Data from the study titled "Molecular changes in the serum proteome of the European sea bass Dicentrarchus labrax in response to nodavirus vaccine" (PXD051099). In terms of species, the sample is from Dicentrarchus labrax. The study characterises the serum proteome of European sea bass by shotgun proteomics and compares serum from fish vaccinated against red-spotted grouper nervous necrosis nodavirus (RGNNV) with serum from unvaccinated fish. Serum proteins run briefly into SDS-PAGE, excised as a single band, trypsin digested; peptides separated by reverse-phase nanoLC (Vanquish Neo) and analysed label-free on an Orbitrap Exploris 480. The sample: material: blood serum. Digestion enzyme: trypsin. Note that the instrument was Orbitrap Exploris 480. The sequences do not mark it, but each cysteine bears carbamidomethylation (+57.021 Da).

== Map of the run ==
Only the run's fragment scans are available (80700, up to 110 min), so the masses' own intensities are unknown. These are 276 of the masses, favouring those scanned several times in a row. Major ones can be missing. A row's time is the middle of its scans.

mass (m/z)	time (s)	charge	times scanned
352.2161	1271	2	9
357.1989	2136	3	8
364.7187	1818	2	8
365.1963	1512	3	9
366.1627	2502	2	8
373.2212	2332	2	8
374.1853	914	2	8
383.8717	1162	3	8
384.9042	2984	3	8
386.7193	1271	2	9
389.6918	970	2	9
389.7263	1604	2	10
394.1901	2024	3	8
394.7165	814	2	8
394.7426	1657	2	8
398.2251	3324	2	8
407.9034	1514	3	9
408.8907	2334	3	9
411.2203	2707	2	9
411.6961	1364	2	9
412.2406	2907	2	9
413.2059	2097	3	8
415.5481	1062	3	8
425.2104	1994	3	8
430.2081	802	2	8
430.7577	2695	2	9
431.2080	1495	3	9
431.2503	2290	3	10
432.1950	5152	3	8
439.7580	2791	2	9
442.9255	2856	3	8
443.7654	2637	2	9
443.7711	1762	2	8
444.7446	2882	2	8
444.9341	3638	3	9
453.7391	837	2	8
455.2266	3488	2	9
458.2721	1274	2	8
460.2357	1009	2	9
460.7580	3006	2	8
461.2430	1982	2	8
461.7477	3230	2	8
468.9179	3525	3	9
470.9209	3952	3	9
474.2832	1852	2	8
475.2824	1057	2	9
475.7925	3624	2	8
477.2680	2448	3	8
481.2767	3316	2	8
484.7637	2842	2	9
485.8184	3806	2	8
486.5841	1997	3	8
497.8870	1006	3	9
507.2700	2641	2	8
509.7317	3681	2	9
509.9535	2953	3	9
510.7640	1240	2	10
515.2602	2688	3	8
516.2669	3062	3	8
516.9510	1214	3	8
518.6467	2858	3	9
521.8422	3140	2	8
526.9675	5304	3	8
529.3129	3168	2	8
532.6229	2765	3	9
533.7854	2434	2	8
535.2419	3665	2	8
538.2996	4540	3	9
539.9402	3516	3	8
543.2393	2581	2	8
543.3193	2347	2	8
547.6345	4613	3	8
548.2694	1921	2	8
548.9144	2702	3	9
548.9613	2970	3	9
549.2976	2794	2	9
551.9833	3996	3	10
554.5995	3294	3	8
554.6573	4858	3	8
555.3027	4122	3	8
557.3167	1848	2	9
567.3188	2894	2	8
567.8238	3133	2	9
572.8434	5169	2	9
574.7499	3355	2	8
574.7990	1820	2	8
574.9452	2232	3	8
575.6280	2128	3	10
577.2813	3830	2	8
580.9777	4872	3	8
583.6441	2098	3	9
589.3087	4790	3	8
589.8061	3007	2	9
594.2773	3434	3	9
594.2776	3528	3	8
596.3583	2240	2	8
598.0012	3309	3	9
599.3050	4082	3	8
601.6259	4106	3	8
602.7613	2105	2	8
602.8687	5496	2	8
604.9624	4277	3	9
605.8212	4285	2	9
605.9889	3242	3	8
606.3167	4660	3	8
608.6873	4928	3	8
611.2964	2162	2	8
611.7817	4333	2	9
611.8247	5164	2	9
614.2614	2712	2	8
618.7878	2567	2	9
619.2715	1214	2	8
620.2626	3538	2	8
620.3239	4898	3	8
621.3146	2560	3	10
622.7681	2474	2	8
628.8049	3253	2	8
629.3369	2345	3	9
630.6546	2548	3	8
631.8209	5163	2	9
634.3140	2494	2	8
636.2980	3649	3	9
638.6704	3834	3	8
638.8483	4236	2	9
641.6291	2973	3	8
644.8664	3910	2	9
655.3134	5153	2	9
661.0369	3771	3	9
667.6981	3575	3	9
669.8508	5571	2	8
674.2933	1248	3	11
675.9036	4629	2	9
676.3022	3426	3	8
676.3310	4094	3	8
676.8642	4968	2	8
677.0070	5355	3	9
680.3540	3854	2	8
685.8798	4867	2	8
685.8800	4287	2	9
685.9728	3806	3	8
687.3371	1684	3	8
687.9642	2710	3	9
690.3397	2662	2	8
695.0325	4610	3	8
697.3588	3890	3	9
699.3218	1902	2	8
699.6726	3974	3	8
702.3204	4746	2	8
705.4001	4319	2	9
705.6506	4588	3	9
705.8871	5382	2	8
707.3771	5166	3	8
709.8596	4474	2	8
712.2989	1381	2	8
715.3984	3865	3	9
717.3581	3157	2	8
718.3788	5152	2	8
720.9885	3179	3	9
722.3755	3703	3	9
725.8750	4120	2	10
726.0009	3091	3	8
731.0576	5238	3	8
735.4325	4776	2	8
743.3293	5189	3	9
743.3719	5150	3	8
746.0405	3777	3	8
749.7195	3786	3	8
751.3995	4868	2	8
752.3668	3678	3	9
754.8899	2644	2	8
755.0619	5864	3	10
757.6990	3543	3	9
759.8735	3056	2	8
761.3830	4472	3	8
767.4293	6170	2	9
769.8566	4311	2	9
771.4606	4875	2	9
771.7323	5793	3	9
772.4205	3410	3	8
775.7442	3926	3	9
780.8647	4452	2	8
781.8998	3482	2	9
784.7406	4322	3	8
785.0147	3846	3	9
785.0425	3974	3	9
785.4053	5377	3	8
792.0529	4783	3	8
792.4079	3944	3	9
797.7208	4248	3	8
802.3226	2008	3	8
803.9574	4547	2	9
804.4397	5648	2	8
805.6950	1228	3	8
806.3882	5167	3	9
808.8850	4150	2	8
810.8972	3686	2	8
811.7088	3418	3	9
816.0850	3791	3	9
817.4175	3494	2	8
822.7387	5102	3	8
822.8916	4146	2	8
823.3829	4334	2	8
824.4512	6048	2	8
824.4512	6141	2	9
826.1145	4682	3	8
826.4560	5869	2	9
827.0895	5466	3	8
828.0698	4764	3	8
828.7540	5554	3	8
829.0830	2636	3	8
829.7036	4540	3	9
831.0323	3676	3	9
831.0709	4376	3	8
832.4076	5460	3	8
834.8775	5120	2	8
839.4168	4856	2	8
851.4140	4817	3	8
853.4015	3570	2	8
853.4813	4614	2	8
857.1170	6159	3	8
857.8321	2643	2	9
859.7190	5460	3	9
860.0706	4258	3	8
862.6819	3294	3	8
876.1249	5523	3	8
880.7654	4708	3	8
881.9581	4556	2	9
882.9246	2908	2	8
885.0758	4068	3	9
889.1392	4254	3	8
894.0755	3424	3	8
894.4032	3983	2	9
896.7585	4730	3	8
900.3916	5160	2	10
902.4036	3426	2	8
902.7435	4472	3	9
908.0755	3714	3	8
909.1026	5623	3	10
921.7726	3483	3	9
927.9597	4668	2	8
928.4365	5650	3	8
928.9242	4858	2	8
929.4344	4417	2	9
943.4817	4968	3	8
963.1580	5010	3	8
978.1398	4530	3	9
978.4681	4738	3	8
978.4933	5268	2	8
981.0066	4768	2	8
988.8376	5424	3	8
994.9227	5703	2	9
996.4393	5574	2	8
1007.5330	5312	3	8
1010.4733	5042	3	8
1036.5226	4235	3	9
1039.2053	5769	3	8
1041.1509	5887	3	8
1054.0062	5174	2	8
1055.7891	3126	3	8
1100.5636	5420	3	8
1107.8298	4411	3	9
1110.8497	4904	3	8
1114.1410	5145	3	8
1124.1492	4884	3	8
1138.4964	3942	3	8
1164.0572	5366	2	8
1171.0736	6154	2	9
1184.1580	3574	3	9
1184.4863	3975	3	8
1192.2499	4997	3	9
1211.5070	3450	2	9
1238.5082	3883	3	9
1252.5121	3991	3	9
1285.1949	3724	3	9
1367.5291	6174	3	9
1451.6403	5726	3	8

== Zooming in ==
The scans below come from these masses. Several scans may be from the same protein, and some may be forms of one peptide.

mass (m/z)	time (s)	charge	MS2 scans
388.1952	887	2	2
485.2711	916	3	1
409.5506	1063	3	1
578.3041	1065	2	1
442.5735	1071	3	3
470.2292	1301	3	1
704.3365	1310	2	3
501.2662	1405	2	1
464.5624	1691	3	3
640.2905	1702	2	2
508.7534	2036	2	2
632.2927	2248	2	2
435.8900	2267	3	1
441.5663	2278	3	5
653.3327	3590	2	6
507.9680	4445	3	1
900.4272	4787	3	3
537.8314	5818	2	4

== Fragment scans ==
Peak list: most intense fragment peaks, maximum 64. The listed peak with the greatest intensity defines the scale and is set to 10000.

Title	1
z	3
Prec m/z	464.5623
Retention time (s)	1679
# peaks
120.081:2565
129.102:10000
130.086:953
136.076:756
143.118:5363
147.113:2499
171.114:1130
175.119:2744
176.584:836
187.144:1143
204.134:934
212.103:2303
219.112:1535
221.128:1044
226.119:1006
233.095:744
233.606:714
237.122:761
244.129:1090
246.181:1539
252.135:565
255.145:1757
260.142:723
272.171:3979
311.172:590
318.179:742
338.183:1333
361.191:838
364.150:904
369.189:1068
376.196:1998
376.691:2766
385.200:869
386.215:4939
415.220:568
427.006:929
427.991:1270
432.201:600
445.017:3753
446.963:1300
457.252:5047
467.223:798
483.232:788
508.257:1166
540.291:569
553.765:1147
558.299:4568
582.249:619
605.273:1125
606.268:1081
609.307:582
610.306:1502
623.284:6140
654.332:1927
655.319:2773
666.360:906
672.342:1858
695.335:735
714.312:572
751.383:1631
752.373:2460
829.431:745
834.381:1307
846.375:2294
Best hit: KMTFDPNTANPR - 99%
Protein: B30.2/SPRY domain-containing protein (si:ch211-14a17.10, A0A8P4GA14)
Matched peaks: 623.284 = b5+ | 457.252 = y4+ | 386.215 = y3+ | 558.299 = y5+ | 272.171 = y2+ | 655.319 = y6-NH3+ | 376.691 = y7-NH3++ | 175.119 = y1+ | 120.081 = imm. F | 752.373 = y7-NH3+ | 212.103 = PN internal | 376.196 = y7-H2O++ | 654.332 = y6-H2O+ | 672.342 = y6+ | 255.145 = y2-NH3+ | 751.383 = y7-H2O+ | 834.381 = b7+ | 508.257 = b4+ | 605.273 = b5-H2O+ | 369.189 = y3-NH3+ | 364.150 = TFD internal | 385.200 = y7++ | 361.191 = b3+ | 233.095 = MT internal | 260.142 = b2+ | 540.291 = y5-H2O+

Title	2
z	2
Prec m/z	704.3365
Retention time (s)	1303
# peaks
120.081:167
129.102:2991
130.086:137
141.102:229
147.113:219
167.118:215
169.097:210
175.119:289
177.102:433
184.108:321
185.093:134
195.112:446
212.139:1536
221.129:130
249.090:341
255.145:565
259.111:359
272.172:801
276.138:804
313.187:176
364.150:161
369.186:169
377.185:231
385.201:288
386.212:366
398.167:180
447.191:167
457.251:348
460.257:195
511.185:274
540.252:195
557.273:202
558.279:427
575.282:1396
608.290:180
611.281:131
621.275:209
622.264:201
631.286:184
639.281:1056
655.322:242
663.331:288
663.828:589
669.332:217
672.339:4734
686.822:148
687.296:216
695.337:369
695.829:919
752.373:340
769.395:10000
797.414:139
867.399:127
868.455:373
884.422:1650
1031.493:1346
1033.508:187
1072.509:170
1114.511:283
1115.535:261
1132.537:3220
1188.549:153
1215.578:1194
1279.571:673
Compared with scan 1, this peptide measures about 15.99 Da heavier. Recurring here: that scan's y1+, y2+, y3+, y4+, y6+ and y7++. Shifted by that mass: scan 1's b2+ to 276.138, b3+ to 377.185, b5+ to 639.281.
Best hit: KM(+15.99)TFDPNTANPR - 99%
Protein: B30.2/SPRY domain-containing protein (si:ch211-14a17.10, A0A8P4GA14)
Matched peaks: 769.395 = y7+ | 672.339 = y6+ | 1132.537 = y10+ | 884.422 = y8+ | 212.139 = b2-CH4SO+ | 575.282 = b5-CH4SO+ | 1031.493 = y9+ | 1215.578 = y11-CH4SO+ | 639.281 = b5+ | 695.829 = precursor-NH3++ | 276.138 = b2+ | 272.172 = y2+ | 1279.571 = y11+ | 255.145 = y2-NH3+ | 695.337 = precursor-H2O++ | 386.212 = y3+ | 259.111 = b2-NH3+ | 457.251 = y4+ | 249.090 = M(+15.99)T internal | 752.373 = y7-NH3+ | 175.119 = y1+ | 385.201 = y7++ | 511.185 = M(+15.99)TFD internal | 655.322 = y6-NH3+ | 377.185 = b3+ | 621.275 = b5-H2O+ | 460.257 = b4-CH4SO+ | 631.286 = y11-H2O++ | 313.187 = b3-CH4SO+ | 1072.509 = b10-CH4SO+ | 369.186 = y3-NH3+ | 120.081 = imm. F | 364.150 = TFD internal | 611.281 = a5+ | 867.399 = y8-NH3+

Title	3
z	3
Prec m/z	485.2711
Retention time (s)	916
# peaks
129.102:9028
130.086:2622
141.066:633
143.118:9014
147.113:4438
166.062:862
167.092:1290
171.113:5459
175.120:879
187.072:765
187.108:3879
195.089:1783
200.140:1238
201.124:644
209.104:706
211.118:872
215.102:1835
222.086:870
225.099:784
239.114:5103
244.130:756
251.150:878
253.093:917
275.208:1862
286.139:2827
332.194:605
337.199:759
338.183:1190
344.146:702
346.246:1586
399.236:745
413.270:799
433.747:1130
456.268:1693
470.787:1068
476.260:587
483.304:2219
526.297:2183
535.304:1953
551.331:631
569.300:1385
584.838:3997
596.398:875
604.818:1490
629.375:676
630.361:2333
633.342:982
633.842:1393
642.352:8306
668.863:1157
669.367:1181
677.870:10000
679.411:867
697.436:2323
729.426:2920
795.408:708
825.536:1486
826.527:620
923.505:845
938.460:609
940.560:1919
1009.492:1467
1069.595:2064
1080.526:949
Best hit: VADVEDKTIHAKK - 99%
Protein: B30.2/SPRY domain-containing protein (si:ch211-14a17.10, A0A8P4GA14)
Matched peaks: 677.870 = y12++ | 129.102 = y1-H2O+ | 143.118 = a2+ | 642.352 = y11++ | 171.113 = b2+ | 147.113 = y1+ | 584.838 = y10++ | 187.108 = DV-CO internal | 286.139 = b3+ | 130.086 = y1-NH3+ | 697.436 = y6+ | 483.304 = y4+ | 526.297 = y9-H2O++ | 1069.595 = y9+ | 535.304 = y9++ | 940.560 = y8+ | 275.208 = y2+ | 215.102 = DV internal | 346.246 = y3+ | 825.536 = y7+ | 633.842 = y11-NH3++ | 200.140 = AK internal | 669.367 = y12-H2O++ 13C | 668.863 = y12-H2O++ | 470.787 = y8++ | 633.342 = y11-H2O++ | 251.150 = IH internal | 413.270 = y7++ | 187.072 = AD internal | 337.199 = HAK internal | 244.130 = DK internal | 209.104 = HA internal | 344.146 = DVE internal

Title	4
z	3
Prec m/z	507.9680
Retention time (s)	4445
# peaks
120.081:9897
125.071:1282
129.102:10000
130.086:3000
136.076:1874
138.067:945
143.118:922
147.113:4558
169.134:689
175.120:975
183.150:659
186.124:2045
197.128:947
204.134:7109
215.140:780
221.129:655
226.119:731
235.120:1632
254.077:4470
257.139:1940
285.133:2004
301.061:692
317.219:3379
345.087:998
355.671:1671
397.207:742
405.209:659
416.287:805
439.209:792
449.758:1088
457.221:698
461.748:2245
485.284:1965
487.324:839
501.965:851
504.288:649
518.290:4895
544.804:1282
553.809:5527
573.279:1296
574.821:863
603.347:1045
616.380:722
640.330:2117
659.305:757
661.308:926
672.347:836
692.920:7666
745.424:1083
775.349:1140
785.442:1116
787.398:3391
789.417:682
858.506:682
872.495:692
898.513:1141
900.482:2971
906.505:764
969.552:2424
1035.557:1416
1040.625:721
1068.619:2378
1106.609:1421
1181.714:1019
Best hit: HPGRFDVLLAVLGK - 99%
Protein: B30.2/SPRY domain-containing protein (si:ch211-14a17.10, A0A8P4GA14)
Matched peaks: 129.102 = y1-H2O+ | 120.081 = imm. F | 692.920 = y13++ | 204.134 = y2+ | 553.809 = b10++ | 518.290 = b9++ | 147.113 = y1+ | 317.219 = y3+ | 130.086 = y1-NH3+ | 461.748 = b8++ | 186.124 = y2-H2O+ | 355.671 = b6++ | 235.120 = b2+ | 1106.609 = b10+ | 573.279 = PGRFD internal | 544.804 = b10-H2O++ | 603.347 = b11++ | 501.965 = precursor-H2O+++ | 487.324 = y5+ | 672.347 = PGRFDV internal | 416.287 = y4+ | 405.209 = b7++

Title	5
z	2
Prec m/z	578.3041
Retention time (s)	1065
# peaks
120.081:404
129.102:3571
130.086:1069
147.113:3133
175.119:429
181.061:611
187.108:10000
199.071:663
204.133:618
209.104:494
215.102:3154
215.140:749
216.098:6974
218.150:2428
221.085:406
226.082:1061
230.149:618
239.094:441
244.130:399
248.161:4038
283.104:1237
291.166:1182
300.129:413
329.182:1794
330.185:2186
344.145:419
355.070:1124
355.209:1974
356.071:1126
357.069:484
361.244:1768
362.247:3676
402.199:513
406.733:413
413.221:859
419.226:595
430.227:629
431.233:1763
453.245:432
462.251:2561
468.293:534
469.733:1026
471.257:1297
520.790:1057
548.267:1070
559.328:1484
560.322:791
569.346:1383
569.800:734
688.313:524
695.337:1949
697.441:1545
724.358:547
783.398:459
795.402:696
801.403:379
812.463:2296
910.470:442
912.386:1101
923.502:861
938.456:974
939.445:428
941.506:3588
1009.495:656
Best hit: DVEDKTIHAK - 99%
Protein: B30.2/SPRY domain-containing protein (si:ch211-14a17.10, A0A8P4GA14)
Matched peaks: 187.108 = a2+ | 941.506 = y8+ | 129.102 = y1-H2O+ | 215.102 = b2+ | 147.113 = y1+ | 462.251 = y8-H2O++ | 218.150 = y2+ | 812.463 = y7+ | 355.209 = y3+ | 697.441 = y6+ | 569.346 = y5+ | 471.257 = y8++ | 130.086 = y1-NH3+ | 520.790 = y9++ | 469.733 = b8++ | 938.456 = b8+ | 923.502 = y8-H2O+ | 215.140 = TI internal | 1009.495 = b9+ | 230.149 = KT internal | 468.293 = y4+ | 688.313 = b6+ | 209.104 = HA internal | 344.145 = b3+ | 406.733 = y7++ | 244.130 = DK internal | 801.403 = b7+

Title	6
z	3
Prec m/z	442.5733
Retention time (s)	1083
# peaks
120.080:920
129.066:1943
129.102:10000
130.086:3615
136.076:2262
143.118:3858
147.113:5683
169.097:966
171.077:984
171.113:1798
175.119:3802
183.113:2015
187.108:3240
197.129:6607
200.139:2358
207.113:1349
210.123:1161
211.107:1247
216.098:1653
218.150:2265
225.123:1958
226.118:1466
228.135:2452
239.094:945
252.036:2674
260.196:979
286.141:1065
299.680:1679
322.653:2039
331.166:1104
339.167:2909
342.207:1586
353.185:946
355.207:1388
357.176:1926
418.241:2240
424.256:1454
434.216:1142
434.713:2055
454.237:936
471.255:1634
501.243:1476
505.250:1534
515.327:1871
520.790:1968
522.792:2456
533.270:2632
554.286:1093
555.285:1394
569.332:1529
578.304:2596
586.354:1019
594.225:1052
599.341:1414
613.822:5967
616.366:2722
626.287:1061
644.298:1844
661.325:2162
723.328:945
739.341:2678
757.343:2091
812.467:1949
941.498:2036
Relative to scan 3, the neutral mass is about 128.09 Da lighter. Recurring here: scan 3's b2+, b3+ and y1+. Moved by the same mass: that scan's y3+ to 218.150 (y2+ here), y4+ to 355.207 (y3+ here), y6+ to 569.332 (y5+ here), y8+ to 812.467 (y7+ here), y9+ to 941.498 (y8+ here).
Best hit: VADVEDKTIHAK - 99%
Protein: B30.2/SPRY domain-containing protein (si:ch211-14a17.10, A0A8P4GA14)
Matched peaks: 129.102 = y1-H2O+ | 613.822 = y11++ | 147.113 = y1+ | 143.118 = a2+ | 130.086 = y1-NH3+ | 578.304 = y10++ | 200.139 = y2-H2O+ | 218.150 = y2+ | 941.498 = y8+ | 520.790 = y9++ | 812.467 = y7+ | 171.113 = b2+ | 471.255 = y8++ | 569.332 = y5+ | 355.207 = y3+ | 286.141 = b3+

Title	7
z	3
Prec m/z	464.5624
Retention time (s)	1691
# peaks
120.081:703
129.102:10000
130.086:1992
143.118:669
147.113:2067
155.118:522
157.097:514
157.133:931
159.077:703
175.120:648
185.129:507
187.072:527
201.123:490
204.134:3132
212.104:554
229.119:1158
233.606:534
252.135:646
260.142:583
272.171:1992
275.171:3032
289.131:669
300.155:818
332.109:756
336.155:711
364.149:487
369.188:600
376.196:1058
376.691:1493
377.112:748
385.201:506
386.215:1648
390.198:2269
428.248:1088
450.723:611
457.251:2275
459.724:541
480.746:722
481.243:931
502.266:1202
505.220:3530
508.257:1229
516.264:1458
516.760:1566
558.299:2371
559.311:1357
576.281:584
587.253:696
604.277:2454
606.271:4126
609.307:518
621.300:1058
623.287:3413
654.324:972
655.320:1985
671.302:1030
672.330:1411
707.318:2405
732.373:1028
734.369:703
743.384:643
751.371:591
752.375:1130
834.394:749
The same precursor as scan 1 and at about the same time. The peaks in common include scan 1's b4+, b5+, y1+, y2+, y3+, y4+, y5+ and y7++.
Best hit: KMTFDPNTANPR - 99%
Protein: B30.2/SPRY domain-containing protein (si:ch211-14a17.10, A0A8P4GA14)
Matched peaks: 623.287 = b5+ | 558.299 = y5+ | 457.251 = y4+ | 272.171 = y2+ | 655.320 = y6-NH3+ | 386.215 = y3+ | 376.691 = y7-NH3++ | 508.257 = b4+ | 752.375 = y7-NH3+ | 376.196 = y7-H2O++ | 654.324 = y6-H2O+ | 120.081 = imm. F | 175.120 = y1+ | 369.188 = y3-NH3+ | 260.142 = b2+ | 385.201 = y7++ | 364.149 = TFD internal

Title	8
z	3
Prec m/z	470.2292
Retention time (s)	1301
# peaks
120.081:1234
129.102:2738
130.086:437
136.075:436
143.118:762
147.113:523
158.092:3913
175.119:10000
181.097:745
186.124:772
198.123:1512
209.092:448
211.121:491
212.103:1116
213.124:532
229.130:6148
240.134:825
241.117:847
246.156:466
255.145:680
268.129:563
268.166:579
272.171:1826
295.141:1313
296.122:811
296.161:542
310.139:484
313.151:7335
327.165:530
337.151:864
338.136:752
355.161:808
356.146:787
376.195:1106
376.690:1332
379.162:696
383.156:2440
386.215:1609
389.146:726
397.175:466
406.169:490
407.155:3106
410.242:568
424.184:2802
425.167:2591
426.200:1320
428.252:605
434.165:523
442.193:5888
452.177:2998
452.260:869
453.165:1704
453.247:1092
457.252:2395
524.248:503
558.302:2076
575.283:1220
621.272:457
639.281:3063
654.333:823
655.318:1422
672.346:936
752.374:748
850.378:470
Best hit: KM(+15.99)TFDPNTANPR at M+1 - 99%
Protein: B30.2/SPRY domain-containing protein (si:ch211-14a17.10, A0A8P4GA14)
Matched peaks: 175.119 = y1+ | 313.151 = PNT internal | 229.130 = y4++ | 158.092 = y1-NH3+ | 639.281 = b5+ | 457.252 = y4+ | 558.302 = y5+ | 272.171 = y2+ | 386.215 = y3+ | 655.318 = y6-NH3+ | 376.690 = y7-NH3++ | 295.141 = PNT-H2O internal | 120.081 = imm. F | 575.283 = b5-CH4SO+ | 212.103 = PN internal | 376.195 = y7-H2O++ | 672.346 = y6+ | 654.333 = y6-H2O+ | 752.374 = y7-NH3+ | 255.145 = y2-NH3+ | 524.248 = b4+ | 850.378 = b7+ | 621.272 = b5-H2O+

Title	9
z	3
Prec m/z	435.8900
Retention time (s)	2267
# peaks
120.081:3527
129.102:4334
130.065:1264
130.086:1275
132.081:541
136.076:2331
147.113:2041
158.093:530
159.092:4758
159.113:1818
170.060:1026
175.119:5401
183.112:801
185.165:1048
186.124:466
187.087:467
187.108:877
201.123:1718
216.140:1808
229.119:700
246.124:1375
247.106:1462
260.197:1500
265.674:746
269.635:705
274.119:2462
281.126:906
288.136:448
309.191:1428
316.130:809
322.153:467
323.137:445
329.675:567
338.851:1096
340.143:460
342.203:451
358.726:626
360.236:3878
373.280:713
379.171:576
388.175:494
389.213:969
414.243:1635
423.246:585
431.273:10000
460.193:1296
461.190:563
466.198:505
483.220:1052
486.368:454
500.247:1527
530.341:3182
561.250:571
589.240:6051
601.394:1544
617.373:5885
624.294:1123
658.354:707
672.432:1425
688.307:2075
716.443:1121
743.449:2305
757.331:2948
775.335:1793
Best hit: (-17.03)-QYWEVSVAGKR - 99%
Protein: B30.2/SPRY domain-containing protein (si:ch211-14a17.10, A0A8P4GA14)
Matched peaks: 431.273 = y4+ | 617.373 = y6+ | 175.119 = y1+ | 159.092 = imm. W | 360.236 = y3+ | 530.341 = y5+ | 136.076 = imm. Y | 159.113 = VS-CO internal | 216.140 = y4++ | 201.123 = EV-CO internal | 414.243 = y4-NH3+ | 247.106 = a2+ | 309.191 = y6++ | 716.443 = y7+ | 187.108 = VS internal | 316.130 = WE internal | 265.674 = y5++ | 229.119 = EV internal | 358.726 = y7++ | 423.246 = y8++ | 158.093 = y1-NH3+ | 186.124 = GK internal | 288.136 = WE-CO internal
Likely interfering peptide: KDQQMADLILK, 3+, precursor 434.91. Ions: 147.113 = y1+ | 260.197 = y2+ | 373.280 = y3+ | 486.368 = y4+ | 500.247 = b4+ | 601.394 = y5+ | 672.432 = y6+

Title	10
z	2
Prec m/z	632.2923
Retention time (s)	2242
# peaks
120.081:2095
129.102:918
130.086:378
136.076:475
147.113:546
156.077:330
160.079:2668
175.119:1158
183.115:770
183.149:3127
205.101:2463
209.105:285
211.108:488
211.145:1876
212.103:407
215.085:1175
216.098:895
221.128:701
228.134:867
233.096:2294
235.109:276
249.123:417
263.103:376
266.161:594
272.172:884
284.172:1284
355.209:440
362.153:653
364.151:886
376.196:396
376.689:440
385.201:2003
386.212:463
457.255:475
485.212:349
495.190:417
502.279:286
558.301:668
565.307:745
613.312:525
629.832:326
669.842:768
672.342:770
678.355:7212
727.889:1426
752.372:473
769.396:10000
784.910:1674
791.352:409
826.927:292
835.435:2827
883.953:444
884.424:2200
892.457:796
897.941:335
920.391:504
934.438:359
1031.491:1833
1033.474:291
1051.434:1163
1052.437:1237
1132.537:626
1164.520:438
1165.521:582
Relative to scan 1, the neutral mass is about 128.10 Da lighter. Shared peaks include that scan's y1+, y2+, y3+, y4+, y5+, y6+ and y7++. Moved by the same mass: scan 1's b3+ to 233.096 (b2+ here), b5+ to 495.190 (b4+ here).
Best hit: MTFDPNTANPR - 99%
Protein: B30.2/SPRY domain-containing protein (si:ch211-14a17.10, A0A8P4GA14)
Matched peaks: 769.396 = y7+ | 205.101 = a2+ | 233.096 = b2+ | 884.424 = y8+ | 120.081 = imm. F | 385.201 = y7++ | 1031.491 = y9+ | 215.085 = b2-H2O+ | 175.119 = y1+ | 216.098 = NT internal | 364.151 = TFD internal | 272.172 = y2+ | 672.342 = y6+ | 221.128 = TF-CO internal | 558.301 = y5+ | 362.153 = b3-H2O+ | 1132.537 = y10+ | 457.255 = y4+ | 752.372 = y7-NH3+ | 386.212 = y3+ | 376.689 = y7-NH3++ | 249.123 = TF internal | 495.190 = b4+ | 212.103 = PN internal | 376.196 = y7-H2O++ | 263.103 = FD internal | 235.109 = FD-CO internal

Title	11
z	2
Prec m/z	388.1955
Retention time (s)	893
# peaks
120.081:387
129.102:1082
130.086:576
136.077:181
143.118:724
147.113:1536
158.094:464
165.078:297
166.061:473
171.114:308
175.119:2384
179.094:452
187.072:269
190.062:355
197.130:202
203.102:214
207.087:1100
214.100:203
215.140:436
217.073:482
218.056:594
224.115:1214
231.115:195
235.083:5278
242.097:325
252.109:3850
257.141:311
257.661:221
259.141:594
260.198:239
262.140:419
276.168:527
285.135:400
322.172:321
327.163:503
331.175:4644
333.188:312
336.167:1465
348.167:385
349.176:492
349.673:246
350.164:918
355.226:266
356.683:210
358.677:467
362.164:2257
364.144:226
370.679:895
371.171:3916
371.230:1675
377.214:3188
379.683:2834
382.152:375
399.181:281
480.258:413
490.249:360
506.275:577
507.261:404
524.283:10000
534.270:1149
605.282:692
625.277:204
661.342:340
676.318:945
Relative to scan 6, this peptide measures about 550.32 Da lighter. The peaks in common include scan 6's b2+ and y1+. Shifted by that mass: scan 6's y7+ to 262.140 (y2+ here).
Best hit: VADVEDK - 90%
Protein: B30.2/SPRY domain-containing protein (si:ch211-14a17.10, A0A8P4GA14)
Matched peaks: 379.683 = precursor-NH3++ | 147.113 = y1+ | 129.102 = y1-H2O+ | 676.318 = y6+ | 143.118 = a2+ | 605.282 = y5+ | 130.086 = y1-NH3+ | 262.140 = y2+ | 490.249 = y4+ | 171.114 = b2+

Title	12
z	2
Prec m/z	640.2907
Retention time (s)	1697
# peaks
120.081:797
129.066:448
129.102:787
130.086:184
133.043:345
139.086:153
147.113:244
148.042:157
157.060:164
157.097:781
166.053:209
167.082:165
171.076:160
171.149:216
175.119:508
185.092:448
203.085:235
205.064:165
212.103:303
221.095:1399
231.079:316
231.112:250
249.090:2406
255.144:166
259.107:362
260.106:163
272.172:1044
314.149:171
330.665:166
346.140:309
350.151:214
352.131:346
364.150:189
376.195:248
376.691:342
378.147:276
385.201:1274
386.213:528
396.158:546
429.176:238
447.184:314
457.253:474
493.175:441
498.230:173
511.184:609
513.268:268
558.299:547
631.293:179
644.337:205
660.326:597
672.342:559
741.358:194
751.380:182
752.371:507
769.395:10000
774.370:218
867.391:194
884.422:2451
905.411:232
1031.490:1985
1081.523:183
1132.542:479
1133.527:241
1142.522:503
Relative to scan 10, this peptide measures about 16.00 Da heavier. The peaks in common include scan 10's y4+, y5+, y6+, y7+, y7++, y8+, y9+ and y10+. Moved by the same mass: that scan's b2+ to 249.090, b4+ to 511.184.
Best hit: M(+15.99)TFDPNTANPR - 99%
Protein: B30.2/SPRY domain-containing protein (si:ch211-14a17.10, A0A8P4GA14)
Matched peaks: 769.395 = y7+ | 884.422 = y8+ | 249.090 = b2+ | 1031.490 = y9+ | 221.095 = a2+ | 385.201 = y7++ | 272.172 = y2+ | 120.081 = imm. F | 511.184 = b4+ | 672.342 = y6+ | 558.299 = y5+ | 396.158 = b3+ | 386.213 = y3+ | 175.119 = y1+ | 752.371 = y7-NH3+ | 1132.542 = y10+ | 457.253 = y4+ | 185.092 = b2-CH4SO+ | 493.175 = b4-H2O+ | 376.691 = y7-NH3++ | 231.079 = b2-H2O+ | 447.184 = b4-CH4SO+ | 346.140 = TFD-H2O internal | 212.103 = PN internal | 378.147 = b3-H2O+ | 376.195 = y7-H2O++ | 867.391 = y8-NH3+ | 364.150 = TFD internal | 751.380 = y7-H2O+ | 498.230 = PNTAN internal | 255.144 = y2-NH3+

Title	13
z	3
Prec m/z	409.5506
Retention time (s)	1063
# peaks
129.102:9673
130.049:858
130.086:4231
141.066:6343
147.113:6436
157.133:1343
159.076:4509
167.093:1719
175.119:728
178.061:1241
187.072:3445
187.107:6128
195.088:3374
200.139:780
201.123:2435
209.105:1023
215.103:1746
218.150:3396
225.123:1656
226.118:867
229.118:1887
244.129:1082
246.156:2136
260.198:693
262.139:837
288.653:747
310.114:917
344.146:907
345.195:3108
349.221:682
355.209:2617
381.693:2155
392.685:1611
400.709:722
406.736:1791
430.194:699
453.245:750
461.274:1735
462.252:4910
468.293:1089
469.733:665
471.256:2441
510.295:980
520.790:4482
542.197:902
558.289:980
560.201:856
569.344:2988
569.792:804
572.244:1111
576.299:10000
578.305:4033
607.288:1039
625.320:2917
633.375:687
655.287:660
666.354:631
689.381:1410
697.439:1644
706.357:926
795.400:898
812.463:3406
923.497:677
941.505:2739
Relative to scan 5, this peptide measures about 71.04 Da heavier. The peaks in common include that scan's y4+, y5+, y6+, y7+, y7++, y8+, y8++ and y9++.
Best hit: ADVEDKTIHAK - 99%
Protein: B30.2/SPRY domain-containing protein (si:ch211-14a17.10, A0A8P4GA14)
Matched peaks: 129.102 = y1-H2O+ | 147.113 = y1+ | 187.107 = DV-CO internal | 462.252 = y8-H2O++ | 159.076 = a2+ | 520.790 = y9++ | 130.086 = y1-NH3+ | 578.305 = y10++ | 187.072 = b2+ | 812.463 = y7+ | 218.150 = y2+ | 569.344 = y5+ | 941.505 = y8+ | 355.209 = y3+ | 471.256 = y8++ | 201.123 = y2-NH3+ | 229.118 = VE internal | 406.736 = y7++ | 215.103 = DV internal | 697.439 = y6+ | 468.293 = y4+ | 244.129 = DK internal | 209.105 = HA internal | 344.146 = DVE internal | 569.792 = y10-NH3++ | 200.139 = y2-H2O+ | 349.221 = y6++ | 923.497 = y8-H2O+

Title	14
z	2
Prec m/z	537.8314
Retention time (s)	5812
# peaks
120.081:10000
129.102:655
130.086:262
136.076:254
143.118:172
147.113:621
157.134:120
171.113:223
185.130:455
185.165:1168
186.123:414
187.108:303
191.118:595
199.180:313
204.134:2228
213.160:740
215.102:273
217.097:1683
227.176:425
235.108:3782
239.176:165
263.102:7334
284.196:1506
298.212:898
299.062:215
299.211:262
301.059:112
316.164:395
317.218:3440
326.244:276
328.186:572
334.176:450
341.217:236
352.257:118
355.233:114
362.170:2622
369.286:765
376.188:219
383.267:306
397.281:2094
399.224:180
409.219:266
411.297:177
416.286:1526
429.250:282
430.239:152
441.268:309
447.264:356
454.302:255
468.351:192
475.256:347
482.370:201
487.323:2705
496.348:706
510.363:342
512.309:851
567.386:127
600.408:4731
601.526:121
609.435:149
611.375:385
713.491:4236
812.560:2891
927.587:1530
Relative to scan 4, this peptide measures about 447.23 Da lighter. The peaks in common include scan 4's y1+, y2+, y3+, y4+ and y5+.
Best hit: FDVLLAVLGK - 99%
Protein: B30.2/SPRY domain-containing protein (si:ch211-14a17.10, A0A8P4GA14)
Matched peaks: 120.081 = imm. F | 263.102 = b2+ | 600.408 = y6+ | 713.491 = y7+ | 235.108 = a2+ | 317.218 = y3+ | 812.560 = y8+ | 487.323 = y5+ | 362.170 = b3+ | 204.134 = y2+ | 397.281 = VLLA internal | 927.587 = y9+ | 416.286 = y4+ | 284.196 = LAV internal | 185.165 = VL-CO internal | 298.212 = LLA internal | 213.160 = VL internal | 129.102 = y1-H2O+ | 147.113 = y1+ | 328.186 = DVL internal | 185.130 = LA internal | 334.176 = a3+ | 227.176 = LL internal | 186.123 = y2-H2O+ | 475.256 = b4+ | 199.180 = LL-CO internal | 441.268 = DVLL internal | 187.108 = y2-NH3+ | 326.244 = VLL internal | 215.102 = DV internal | 130.086 = y1-NH3+ | 341.217 = AVLG internal | 171.113 = AV internal | 143.118 = AV-CO internal | 157.134 = LA-CO internal

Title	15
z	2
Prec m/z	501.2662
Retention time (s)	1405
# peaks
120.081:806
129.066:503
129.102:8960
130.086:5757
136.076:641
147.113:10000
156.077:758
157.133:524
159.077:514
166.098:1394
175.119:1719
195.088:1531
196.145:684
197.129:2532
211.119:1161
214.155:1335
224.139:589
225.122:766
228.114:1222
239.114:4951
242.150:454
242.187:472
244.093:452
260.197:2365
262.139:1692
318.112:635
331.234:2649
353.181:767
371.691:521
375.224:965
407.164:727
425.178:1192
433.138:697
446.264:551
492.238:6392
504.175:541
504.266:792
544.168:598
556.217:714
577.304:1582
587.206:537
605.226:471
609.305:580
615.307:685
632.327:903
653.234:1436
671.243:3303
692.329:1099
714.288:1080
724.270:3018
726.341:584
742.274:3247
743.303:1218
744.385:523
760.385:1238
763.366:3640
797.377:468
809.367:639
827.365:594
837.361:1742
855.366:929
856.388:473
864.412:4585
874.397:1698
Best hit: QLQQELDK - 99%
Protein: B30.2/SPRY domain-containing protein (si:ch211-14a17.10, A0A8P4GA14)
Matched peaks: 147.113 = y1+ | 129.102 = y1-H2O+ | 130.086 = y1-NH3+ | 262.139 = y2+ | 214.155 = a2+ | 760.385 = y6+ | 375.224 = y3+ | 632.327 = y5+ | 504.266 = y4+ | 353.181 = b3-NH3+ | 225.122 = b2-NH3+ | 224.139 = b2-H2O+ | 609.305 = b5-H2O+ | 371.691 = y6-H2O++ | 242.150 = b2+
Likely interfering peptide: HTADMDALK, 2+, precursor 501.24. Ions: 239.114 = b2+ | 260.197 = y2+ | 331.234 = y3+ | 425.178 = b4+ | 446.264 = y4+ | 556.217 = b5+ | 577.304 = y5+ | 671.243 = b6+ | 692.329 = y6+ | 763.366 = y7+ | 855.366 = b8+ | 864.412 = y8+

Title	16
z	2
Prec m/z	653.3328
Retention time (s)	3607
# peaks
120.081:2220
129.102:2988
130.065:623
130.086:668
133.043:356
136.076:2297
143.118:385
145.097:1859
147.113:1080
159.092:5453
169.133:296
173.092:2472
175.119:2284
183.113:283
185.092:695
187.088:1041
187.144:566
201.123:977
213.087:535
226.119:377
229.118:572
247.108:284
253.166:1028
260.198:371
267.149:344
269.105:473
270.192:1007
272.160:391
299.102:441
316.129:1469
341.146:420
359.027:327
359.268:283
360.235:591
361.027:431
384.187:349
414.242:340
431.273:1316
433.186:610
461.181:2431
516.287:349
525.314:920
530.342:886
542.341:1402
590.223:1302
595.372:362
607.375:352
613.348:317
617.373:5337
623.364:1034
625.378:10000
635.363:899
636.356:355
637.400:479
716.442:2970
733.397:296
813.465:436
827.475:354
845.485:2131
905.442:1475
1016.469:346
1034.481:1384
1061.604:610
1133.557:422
The same neutral mass as scan 9, in a different charge state, but 22 min later. Shared peaks include scan 9's y1+, y3+, y4+, y5+, y6+ and y7+.
Best hit: (-17.03)-QYWEVSVAGKR - 99%
Protein: B30.2/SPRY domain-containing protein (si:ch211-14a17.10, A0A8P4GA14)
Matched peaks: 159.092 = imm. W | 617.373 = y6+ | 716.442 = y7+ | 461.181 = b3+ | 136.076 = imm. Y | 175.119 = y1+ | 845.485 = y8+ | 431.273 = y4+ | 590.223 = b4+ | 530.342 = y5+ | 433.186 = a3+ | 360.235 = y3+ | 827.475 = y8-H2O+ | 516.287 = y9++ | 414.242 = y4-NH3+ | 247.108 = a2+

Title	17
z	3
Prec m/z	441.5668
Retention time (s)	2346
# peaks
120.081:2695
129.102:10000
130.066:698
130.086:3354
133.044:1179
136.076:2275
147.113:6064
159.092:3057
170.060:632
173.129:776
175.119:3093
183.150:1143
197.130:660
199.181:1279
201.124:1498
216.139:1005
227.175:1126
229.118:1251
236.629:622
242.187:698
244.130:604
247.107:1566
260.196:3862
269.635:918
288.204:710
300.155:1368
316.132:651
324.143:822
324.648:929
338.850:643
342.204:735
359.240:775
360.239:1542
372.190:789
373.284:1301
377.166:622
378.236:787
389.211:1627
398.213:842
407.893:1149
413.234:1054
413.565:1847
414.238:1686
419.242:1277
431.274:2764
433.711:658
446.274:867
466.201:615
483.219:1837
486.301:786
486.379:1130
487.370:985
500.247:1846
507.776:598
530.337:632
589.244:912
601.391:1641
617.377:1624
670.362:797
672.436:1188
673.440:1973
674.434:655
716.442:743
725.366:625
Against scan 16, the neutral mass is about 17.03 Da heavier. Shared peaks include that scan's y1+, y3+, y4+, y5+, y6+ and y7+.
Best hit: QYWEVSVAGKR - 99%
Protein: B30.2/SPRY domain-containing protein (si:ch211-14a17.10, A0A8P4GA14)
Matched peaks: 175.119 = y1+ | 159.092 = imm. W | 431.274 = y4+ | 136.076 = imm. Y | 414.238 = y4-NH3+ | 617.377 = y6+ | 360.239 = y3+ | 216.139 = y4++ | 589.244 = b4-H2O+ | 716.442 = y7+ | 530.337 = y5+ | 507.776 = y9-NH3++
Likely interfering peptide: KDQQM(+15.99)ADLILK, 3+, precursor 440.24. Ions: 147.113 = y1+ | 244.130 = b2+ | 260.196 = y2+ | 372.190 = b3+ | 373.284 = y3+ | 500.247 = b4+ | 601.391 = y5+

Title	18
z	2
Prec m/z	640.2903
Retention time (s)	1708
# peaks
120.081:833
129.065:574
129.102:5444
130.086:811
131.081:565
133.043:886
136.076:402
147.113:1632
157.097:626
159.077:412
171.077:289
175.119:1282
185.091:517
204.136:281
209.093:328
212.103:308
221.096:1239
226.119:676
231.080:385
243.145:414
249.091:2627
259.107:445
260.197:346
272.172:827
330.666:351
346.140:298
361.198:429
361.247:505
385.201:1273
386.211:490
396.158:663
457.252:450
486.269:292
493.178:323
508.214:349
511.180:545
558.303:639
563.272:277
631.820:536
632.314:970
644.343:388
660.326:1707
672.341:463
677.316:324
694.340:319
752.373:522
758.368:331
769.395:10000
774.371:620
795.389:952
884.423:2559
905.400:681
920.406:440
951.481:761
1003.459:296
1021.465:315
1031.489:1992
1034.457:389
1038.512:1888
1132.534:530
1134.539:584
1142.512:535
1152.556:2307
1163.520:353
The same precursor as scan 12 and at about the same time. Recurring here: that scan's y4+, y5+, y6+, y7+, y7++, y8+, y9+ and y10+.
Best hit: M(+15.99)TFDPNTANPR - 99%
Protein: B30.2/SPRY domain-containing protein (si:ch211-14a17.10, A0A8P4GA14)
Matched peaks: 769.395 = y7+ | 249.091 = b2+ | 884.423 = y8+ | 1031.489 = y9+ | 175.119 = y1+ | 385.201 = y7++ | 221.096 = a2+ | 120.081 = imm. F | 272.172 = y2+ | 396.158 = b3+ | 558.303 = y5+ | 511.180 = b4+ | 1132.534 = y10+ | 752.373 = y7-NH3+ | 185.091 = b2-CH4SO+ | 386.211 = y3+ | 672.341 = y6+ | 457.252 = y4+ | 231.080 = b2-H2O+ | 493.178 = b4-H2O+ | 212.103 = PN internal

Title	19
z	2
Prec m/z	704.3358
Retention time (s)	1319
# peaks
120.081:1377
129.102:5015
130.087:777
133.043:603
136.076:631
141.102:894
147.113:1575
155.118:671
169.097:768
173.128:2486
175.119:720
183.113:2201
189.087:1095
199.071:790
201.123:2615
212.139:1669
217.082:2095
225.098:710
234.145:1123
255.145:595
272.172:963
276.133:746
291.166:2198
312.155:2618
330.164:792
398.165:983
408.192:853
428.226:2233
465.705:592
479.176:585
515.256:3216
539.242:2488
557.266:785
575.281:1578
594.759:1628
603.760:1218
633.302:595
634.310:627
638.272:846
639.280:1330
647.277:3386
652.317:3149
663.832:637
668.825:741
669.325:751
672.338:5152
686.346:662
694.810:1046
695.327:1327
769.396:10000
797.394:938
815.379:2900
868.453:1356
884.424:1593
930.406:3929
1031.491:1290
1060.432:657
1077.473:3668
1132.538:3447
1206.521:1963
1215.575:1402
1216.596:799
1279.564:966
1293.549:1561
The same precursor as scan 2 and at about the same time. The peaks in common include scan 2's y1+, y2+, y6+, y7+, y8+, y9+, y10+ and y11+.
Best hit: KM(+15.99)TFDPNTANPR - 99%
Protein: B30.2/SPRY domain-containing protein (si:ch211-14a17.10, A0A8P4GA14)
Matched peaks: 769.396 = y7+ | 672.338 = y6+ | 1132.538 = y10+ | 212.139 = b2-CH4SO+ | 884.424 = y8+ | 575.281 = b5-CH4SO+ | 1215.575 = y11-CH4SO+ | 120.081 = imm. F | 639.280 = b5+ | 695.327 = precursor-H2O++ | 1031.491 = y9+ | 1279.564 = y11+ | 272.172 = y2+ | 175.119 = y1+ | 255.145 = y2-NH3+

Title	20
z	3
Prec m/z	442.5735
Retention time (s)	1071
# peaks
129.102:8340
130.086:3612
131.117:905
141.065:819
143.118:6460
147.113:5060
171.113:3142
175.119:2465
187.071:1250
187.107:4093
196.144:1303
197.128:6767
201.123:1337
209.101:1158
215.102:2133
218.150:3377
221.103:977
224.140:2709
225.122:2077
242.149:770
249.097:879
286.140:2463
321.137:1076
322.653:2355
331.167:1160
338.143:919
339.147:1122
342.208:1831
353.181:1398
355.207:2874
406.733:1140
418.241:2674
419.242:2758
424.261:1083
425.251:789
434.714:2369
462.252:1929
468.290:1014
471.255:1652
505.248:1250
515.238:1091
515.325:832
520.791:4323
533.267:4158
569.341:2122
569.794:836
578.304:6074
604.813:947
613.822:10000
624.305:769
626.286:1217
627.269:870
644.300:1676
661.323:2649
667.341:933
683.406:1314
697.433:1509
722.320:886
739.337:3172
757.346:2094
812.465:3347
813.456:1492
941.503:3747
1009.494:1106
The same precursor as scan 6 and at about the same time. Shared peaks include that scan's y3+, y5+, y7+, y8+, y8++, y9++, y10++ and y11++.
Best hit: VADVEDKTIHAK - 99%
Protein: B30.2/SPRY domain-containing protein (si:ch211-14a17.10, A0A8P4GA14)
Matched peaks: 613.822 = y11++ | 129.102 = y1-H2O+ | 143.118 = a2+ | 578.304 = y10++ | 147.113 = y1+ | 520.791 = y9++ | 187.107 = DV-CO internal | 941.503 = y8+ | 130.086 = y1-NH3+ | 218.150 = y2+ | 812.465 = y7+ | 171.113 = b2+ | 355.207 = y3+ | 286.140 = b3+ | 215.102 = DV internal | 569.341 = y5+ | 462.252 = y8-H2O++ | 471.255 = y8++ | 697.433 = y6+ | 201.123 = y2-NH3+ | 187.071 = AD internal | 209.101 = HA internal | 406.733 = y7++ | 468.290 = y4+ | 604.813 = y11-H2O++ | 569.794 = y10-NH3++

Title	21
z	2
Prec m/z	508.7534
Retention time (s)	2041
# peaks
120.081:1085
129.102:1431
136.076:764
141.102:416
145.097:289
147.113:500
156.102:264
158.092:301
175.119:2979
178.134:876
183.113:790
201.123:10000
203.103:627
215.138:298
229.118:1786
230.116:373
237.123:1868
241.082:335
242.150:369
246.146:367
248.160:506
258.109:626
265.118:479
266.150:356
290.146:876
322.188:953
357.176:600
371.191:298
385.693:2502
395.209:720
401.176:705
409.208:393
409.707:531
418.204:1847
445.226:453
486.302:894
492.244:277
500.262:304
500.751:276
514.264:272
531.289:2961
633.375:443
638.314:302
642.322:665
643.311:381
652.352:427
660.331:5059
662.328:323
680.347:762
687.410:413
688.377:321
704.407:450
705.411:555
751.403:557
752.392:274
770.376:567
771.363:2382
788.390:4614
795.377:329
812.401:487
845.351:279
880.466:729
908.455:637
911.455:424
Best hit: DLQELQDR - 99%
Protein: B30.2/SPRY domain-containing protein (si:ch211-14a17.10, A0A8P4GA14)
Matched peaks: 201.123 = a2+ | 660.331 = y5+ | 788.390 = y6+ | 175.119 = y1+ | 531.289 = y4+ | 385.693 = y6-H2O++ | 771.363 = y6-NH3+ | 418.204 = y3+ | 229.118 = b2+ | 290.146 = y2+ | 401.176 = y3-NH3+ | 642.322 = y5-H2O+ | 258.109 = QE internal | 357.176 = b3+ | 770.376 = y6-H2O+ | 242.150 = LQ internal | 266.150 = y4++ | 158.092 = y1-NH3+ | 371.191 = LQE internal | 514.264 = y4-NH3+

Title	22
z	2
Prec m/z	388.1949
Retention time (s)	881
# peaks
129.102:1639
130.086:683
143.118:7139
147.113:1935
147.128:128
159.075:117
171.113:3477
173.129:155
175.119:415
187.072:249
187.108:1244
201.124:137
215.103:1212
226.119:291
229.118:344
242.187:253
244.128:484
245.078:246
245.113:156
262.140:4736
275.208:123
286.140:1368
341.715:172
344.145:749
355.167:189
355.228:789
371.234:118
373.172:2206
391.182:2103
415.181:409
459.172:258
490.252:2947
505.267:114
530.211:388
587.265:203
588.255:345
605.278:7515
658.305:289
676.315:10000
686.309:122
Same precursor as scan 11 and at about the same time. The peaks in common include that scan's b2+, y1+, y2+, y4+, y5+ and y6+.
Best hit: VADVEDK - 99%
Protein: B30.2/SPRY domain-containing protein (si:ch211-14a17.10, A0A8P4GA14)
Matched peaks: 676.315 = y6+ | 605.278 = y5+ | 143.118 = a2+ | 262.140 = y2+ | 171.113 = b2+ | 490.252 = y4+ | 373.172 = y3-H2O+ | 391.182 = y3+ | 147.113 = y1+ | 129.102 = y1-H2O+ | 286.140 = b3+ | 187.108 = DV-CO internal | 215.103 = DV internal | 344.145 = DVE internal | 130.086 = y1-NH3+ | 244.128 = y2-H2O+ | 415.181 = ADVE internal | 588.255 = y5-NH3+ | 229.118 = VE internal | 658.305 = y6-H2O+ | 459.172 = DVED internal | 187.072 = AD internal | 245.078 = ED internal | 587.265 = y5-H2O+ | 245.113 = y2-NH3+ | 201.124 = VE-CO internal | 159.075 = AD-CO internal

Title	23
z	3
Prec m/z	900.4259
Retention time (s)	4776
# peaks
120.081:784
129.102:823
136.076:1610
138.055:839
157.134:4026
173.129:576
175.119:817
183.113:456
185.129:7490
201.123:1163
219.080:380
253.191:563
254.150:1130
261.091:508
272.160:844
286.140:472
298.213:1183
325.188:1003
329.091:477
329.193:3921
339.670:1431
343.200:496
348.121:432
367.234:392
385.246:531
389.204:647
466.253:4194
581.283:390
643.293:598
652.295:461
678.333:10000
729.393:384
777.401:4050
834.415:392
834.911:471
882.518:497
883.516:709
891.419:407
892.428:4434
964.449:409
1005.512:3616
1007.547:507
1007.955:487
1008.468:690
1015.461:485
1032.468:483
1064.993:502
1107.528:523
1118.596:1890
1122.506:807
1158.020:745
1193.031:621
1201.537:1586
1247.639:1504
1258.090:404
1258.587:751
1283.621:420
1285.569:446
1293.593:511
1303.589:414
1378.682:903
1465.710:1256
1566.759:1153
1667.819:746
Best hit: IALSADNSEMTTSMEILDVPDHPGR - 99%
Protein: B30.2/SPRY domain-containing protein (si:ch211-14a17.10, A0A8P4GA14)
Matched peaks: 678.333 = y6+ | 185.129 = b2+ | 892.428 = y8+ | 466.253 = y4+ | 777.401 = y7+ | 157.134 = a2+ | 329.193 = y3+ | 1005.512 = y9+ | 1118.596 = y10+ | 1201.537 = y22++ | 1247.639 = y11+ | 339.670 = y6++ | 1465.710 = y13+ | 298.213 = b3+ | 201.123 = LS internal | 1566.759 = y14+ | 254.150 = ALS-H2O internal | 1378.682 = y12+ | 272.160 = ALS internal | 175.119 = y1+ | 1122.506 = y20++ | 1667.819 = y15+ | 1158.020 = y21++ | 389.204 = y7++ | 1193.031 = y22-NH3++ | 173.129 = LS-CO internal | 385.246 = b4+ | 1293.593 = y24++ | 261.091 = EM internal | 1064.993 = y19++ | 343.200 = ALSA internal | 1032.468 = b10+ | 834.911 = y15++ 13C | 183.113 = LS-H2O internal | 348.121 = SEM internal | 1303.589 = b13-H2O+ | 964.449 = y17++ | 891.419 = y16-NH3++ | 367.234 = b4-H2O+ | 834.415 = y15++ | 581.283 = y5+ | 219.080 = SM internal

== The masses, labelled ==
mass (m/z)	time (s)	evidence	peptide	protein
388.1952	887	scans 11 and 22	VADVEDK	si:ch211-14a17.10
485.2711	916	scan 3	VADVEDKTIHAKK	si:ch211-14a17.10
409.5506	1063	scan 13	ADVEDKTIHAK	si:ch211-14a17.10
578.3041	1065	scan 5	DVEDKTIHAK	si:ch211-14a17.10
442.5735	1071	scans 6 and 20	VADVEDKTIHAK	si:ch211-14a17.10
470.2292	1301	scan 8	KM(+15.99)TFDPNTANPR at M+1	si:ch211-14a17.10
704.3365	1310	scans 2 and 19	KM(+15.99)TFDPNTANPR	si:ch211-14a17.10
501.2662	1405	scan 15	QLQQELDK	si:ch211-14a17.10
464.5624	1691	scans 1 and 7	KMTFDPNTANPR	si:ch211-14a17.10
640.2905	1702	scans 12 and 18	M(+15.99)TFDPNTANPR	si:ch211-14a17.10
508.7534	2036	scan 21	DLQELQDR	si:ch211-14a17.10
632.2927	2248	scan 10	MTFDPNTANPR	si:ch211-14a17.10
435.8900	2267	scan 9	(-17.03)-QYWEVSVAGKR	si:ch211-14a17.10
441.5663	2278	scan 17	QYWEVSVAGKR	si:ch211-14a17.10
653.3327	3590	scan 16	(-17.03)-QYWEVSVAGKR	si:ch211-14a17.10
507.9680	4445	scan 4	HPGRFDVLLAVLGK	si:ch211-14a17.10
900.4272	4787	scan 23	IALSADNSEMTTSMEILDVPDHPGR	si:ch211-14a17.10
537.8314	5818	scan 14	FDVLLAVLGK	si:ch211-14a17.10

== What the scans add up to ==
- Scans 1, 2, 3, 4, 5, 6, 7, 8, 9, 10, 11, 12, 13, 14, 15, 16, 17, 18, 19, 20, 21, 22 and 23: 13 peptides of B30.2/SPRY domain-containing protein (si:ch211-14a17.10, A0A8P4GA14). These scans cover residues 1346-1353, 1378-1444 and 1452-1462 of its 1580 residues.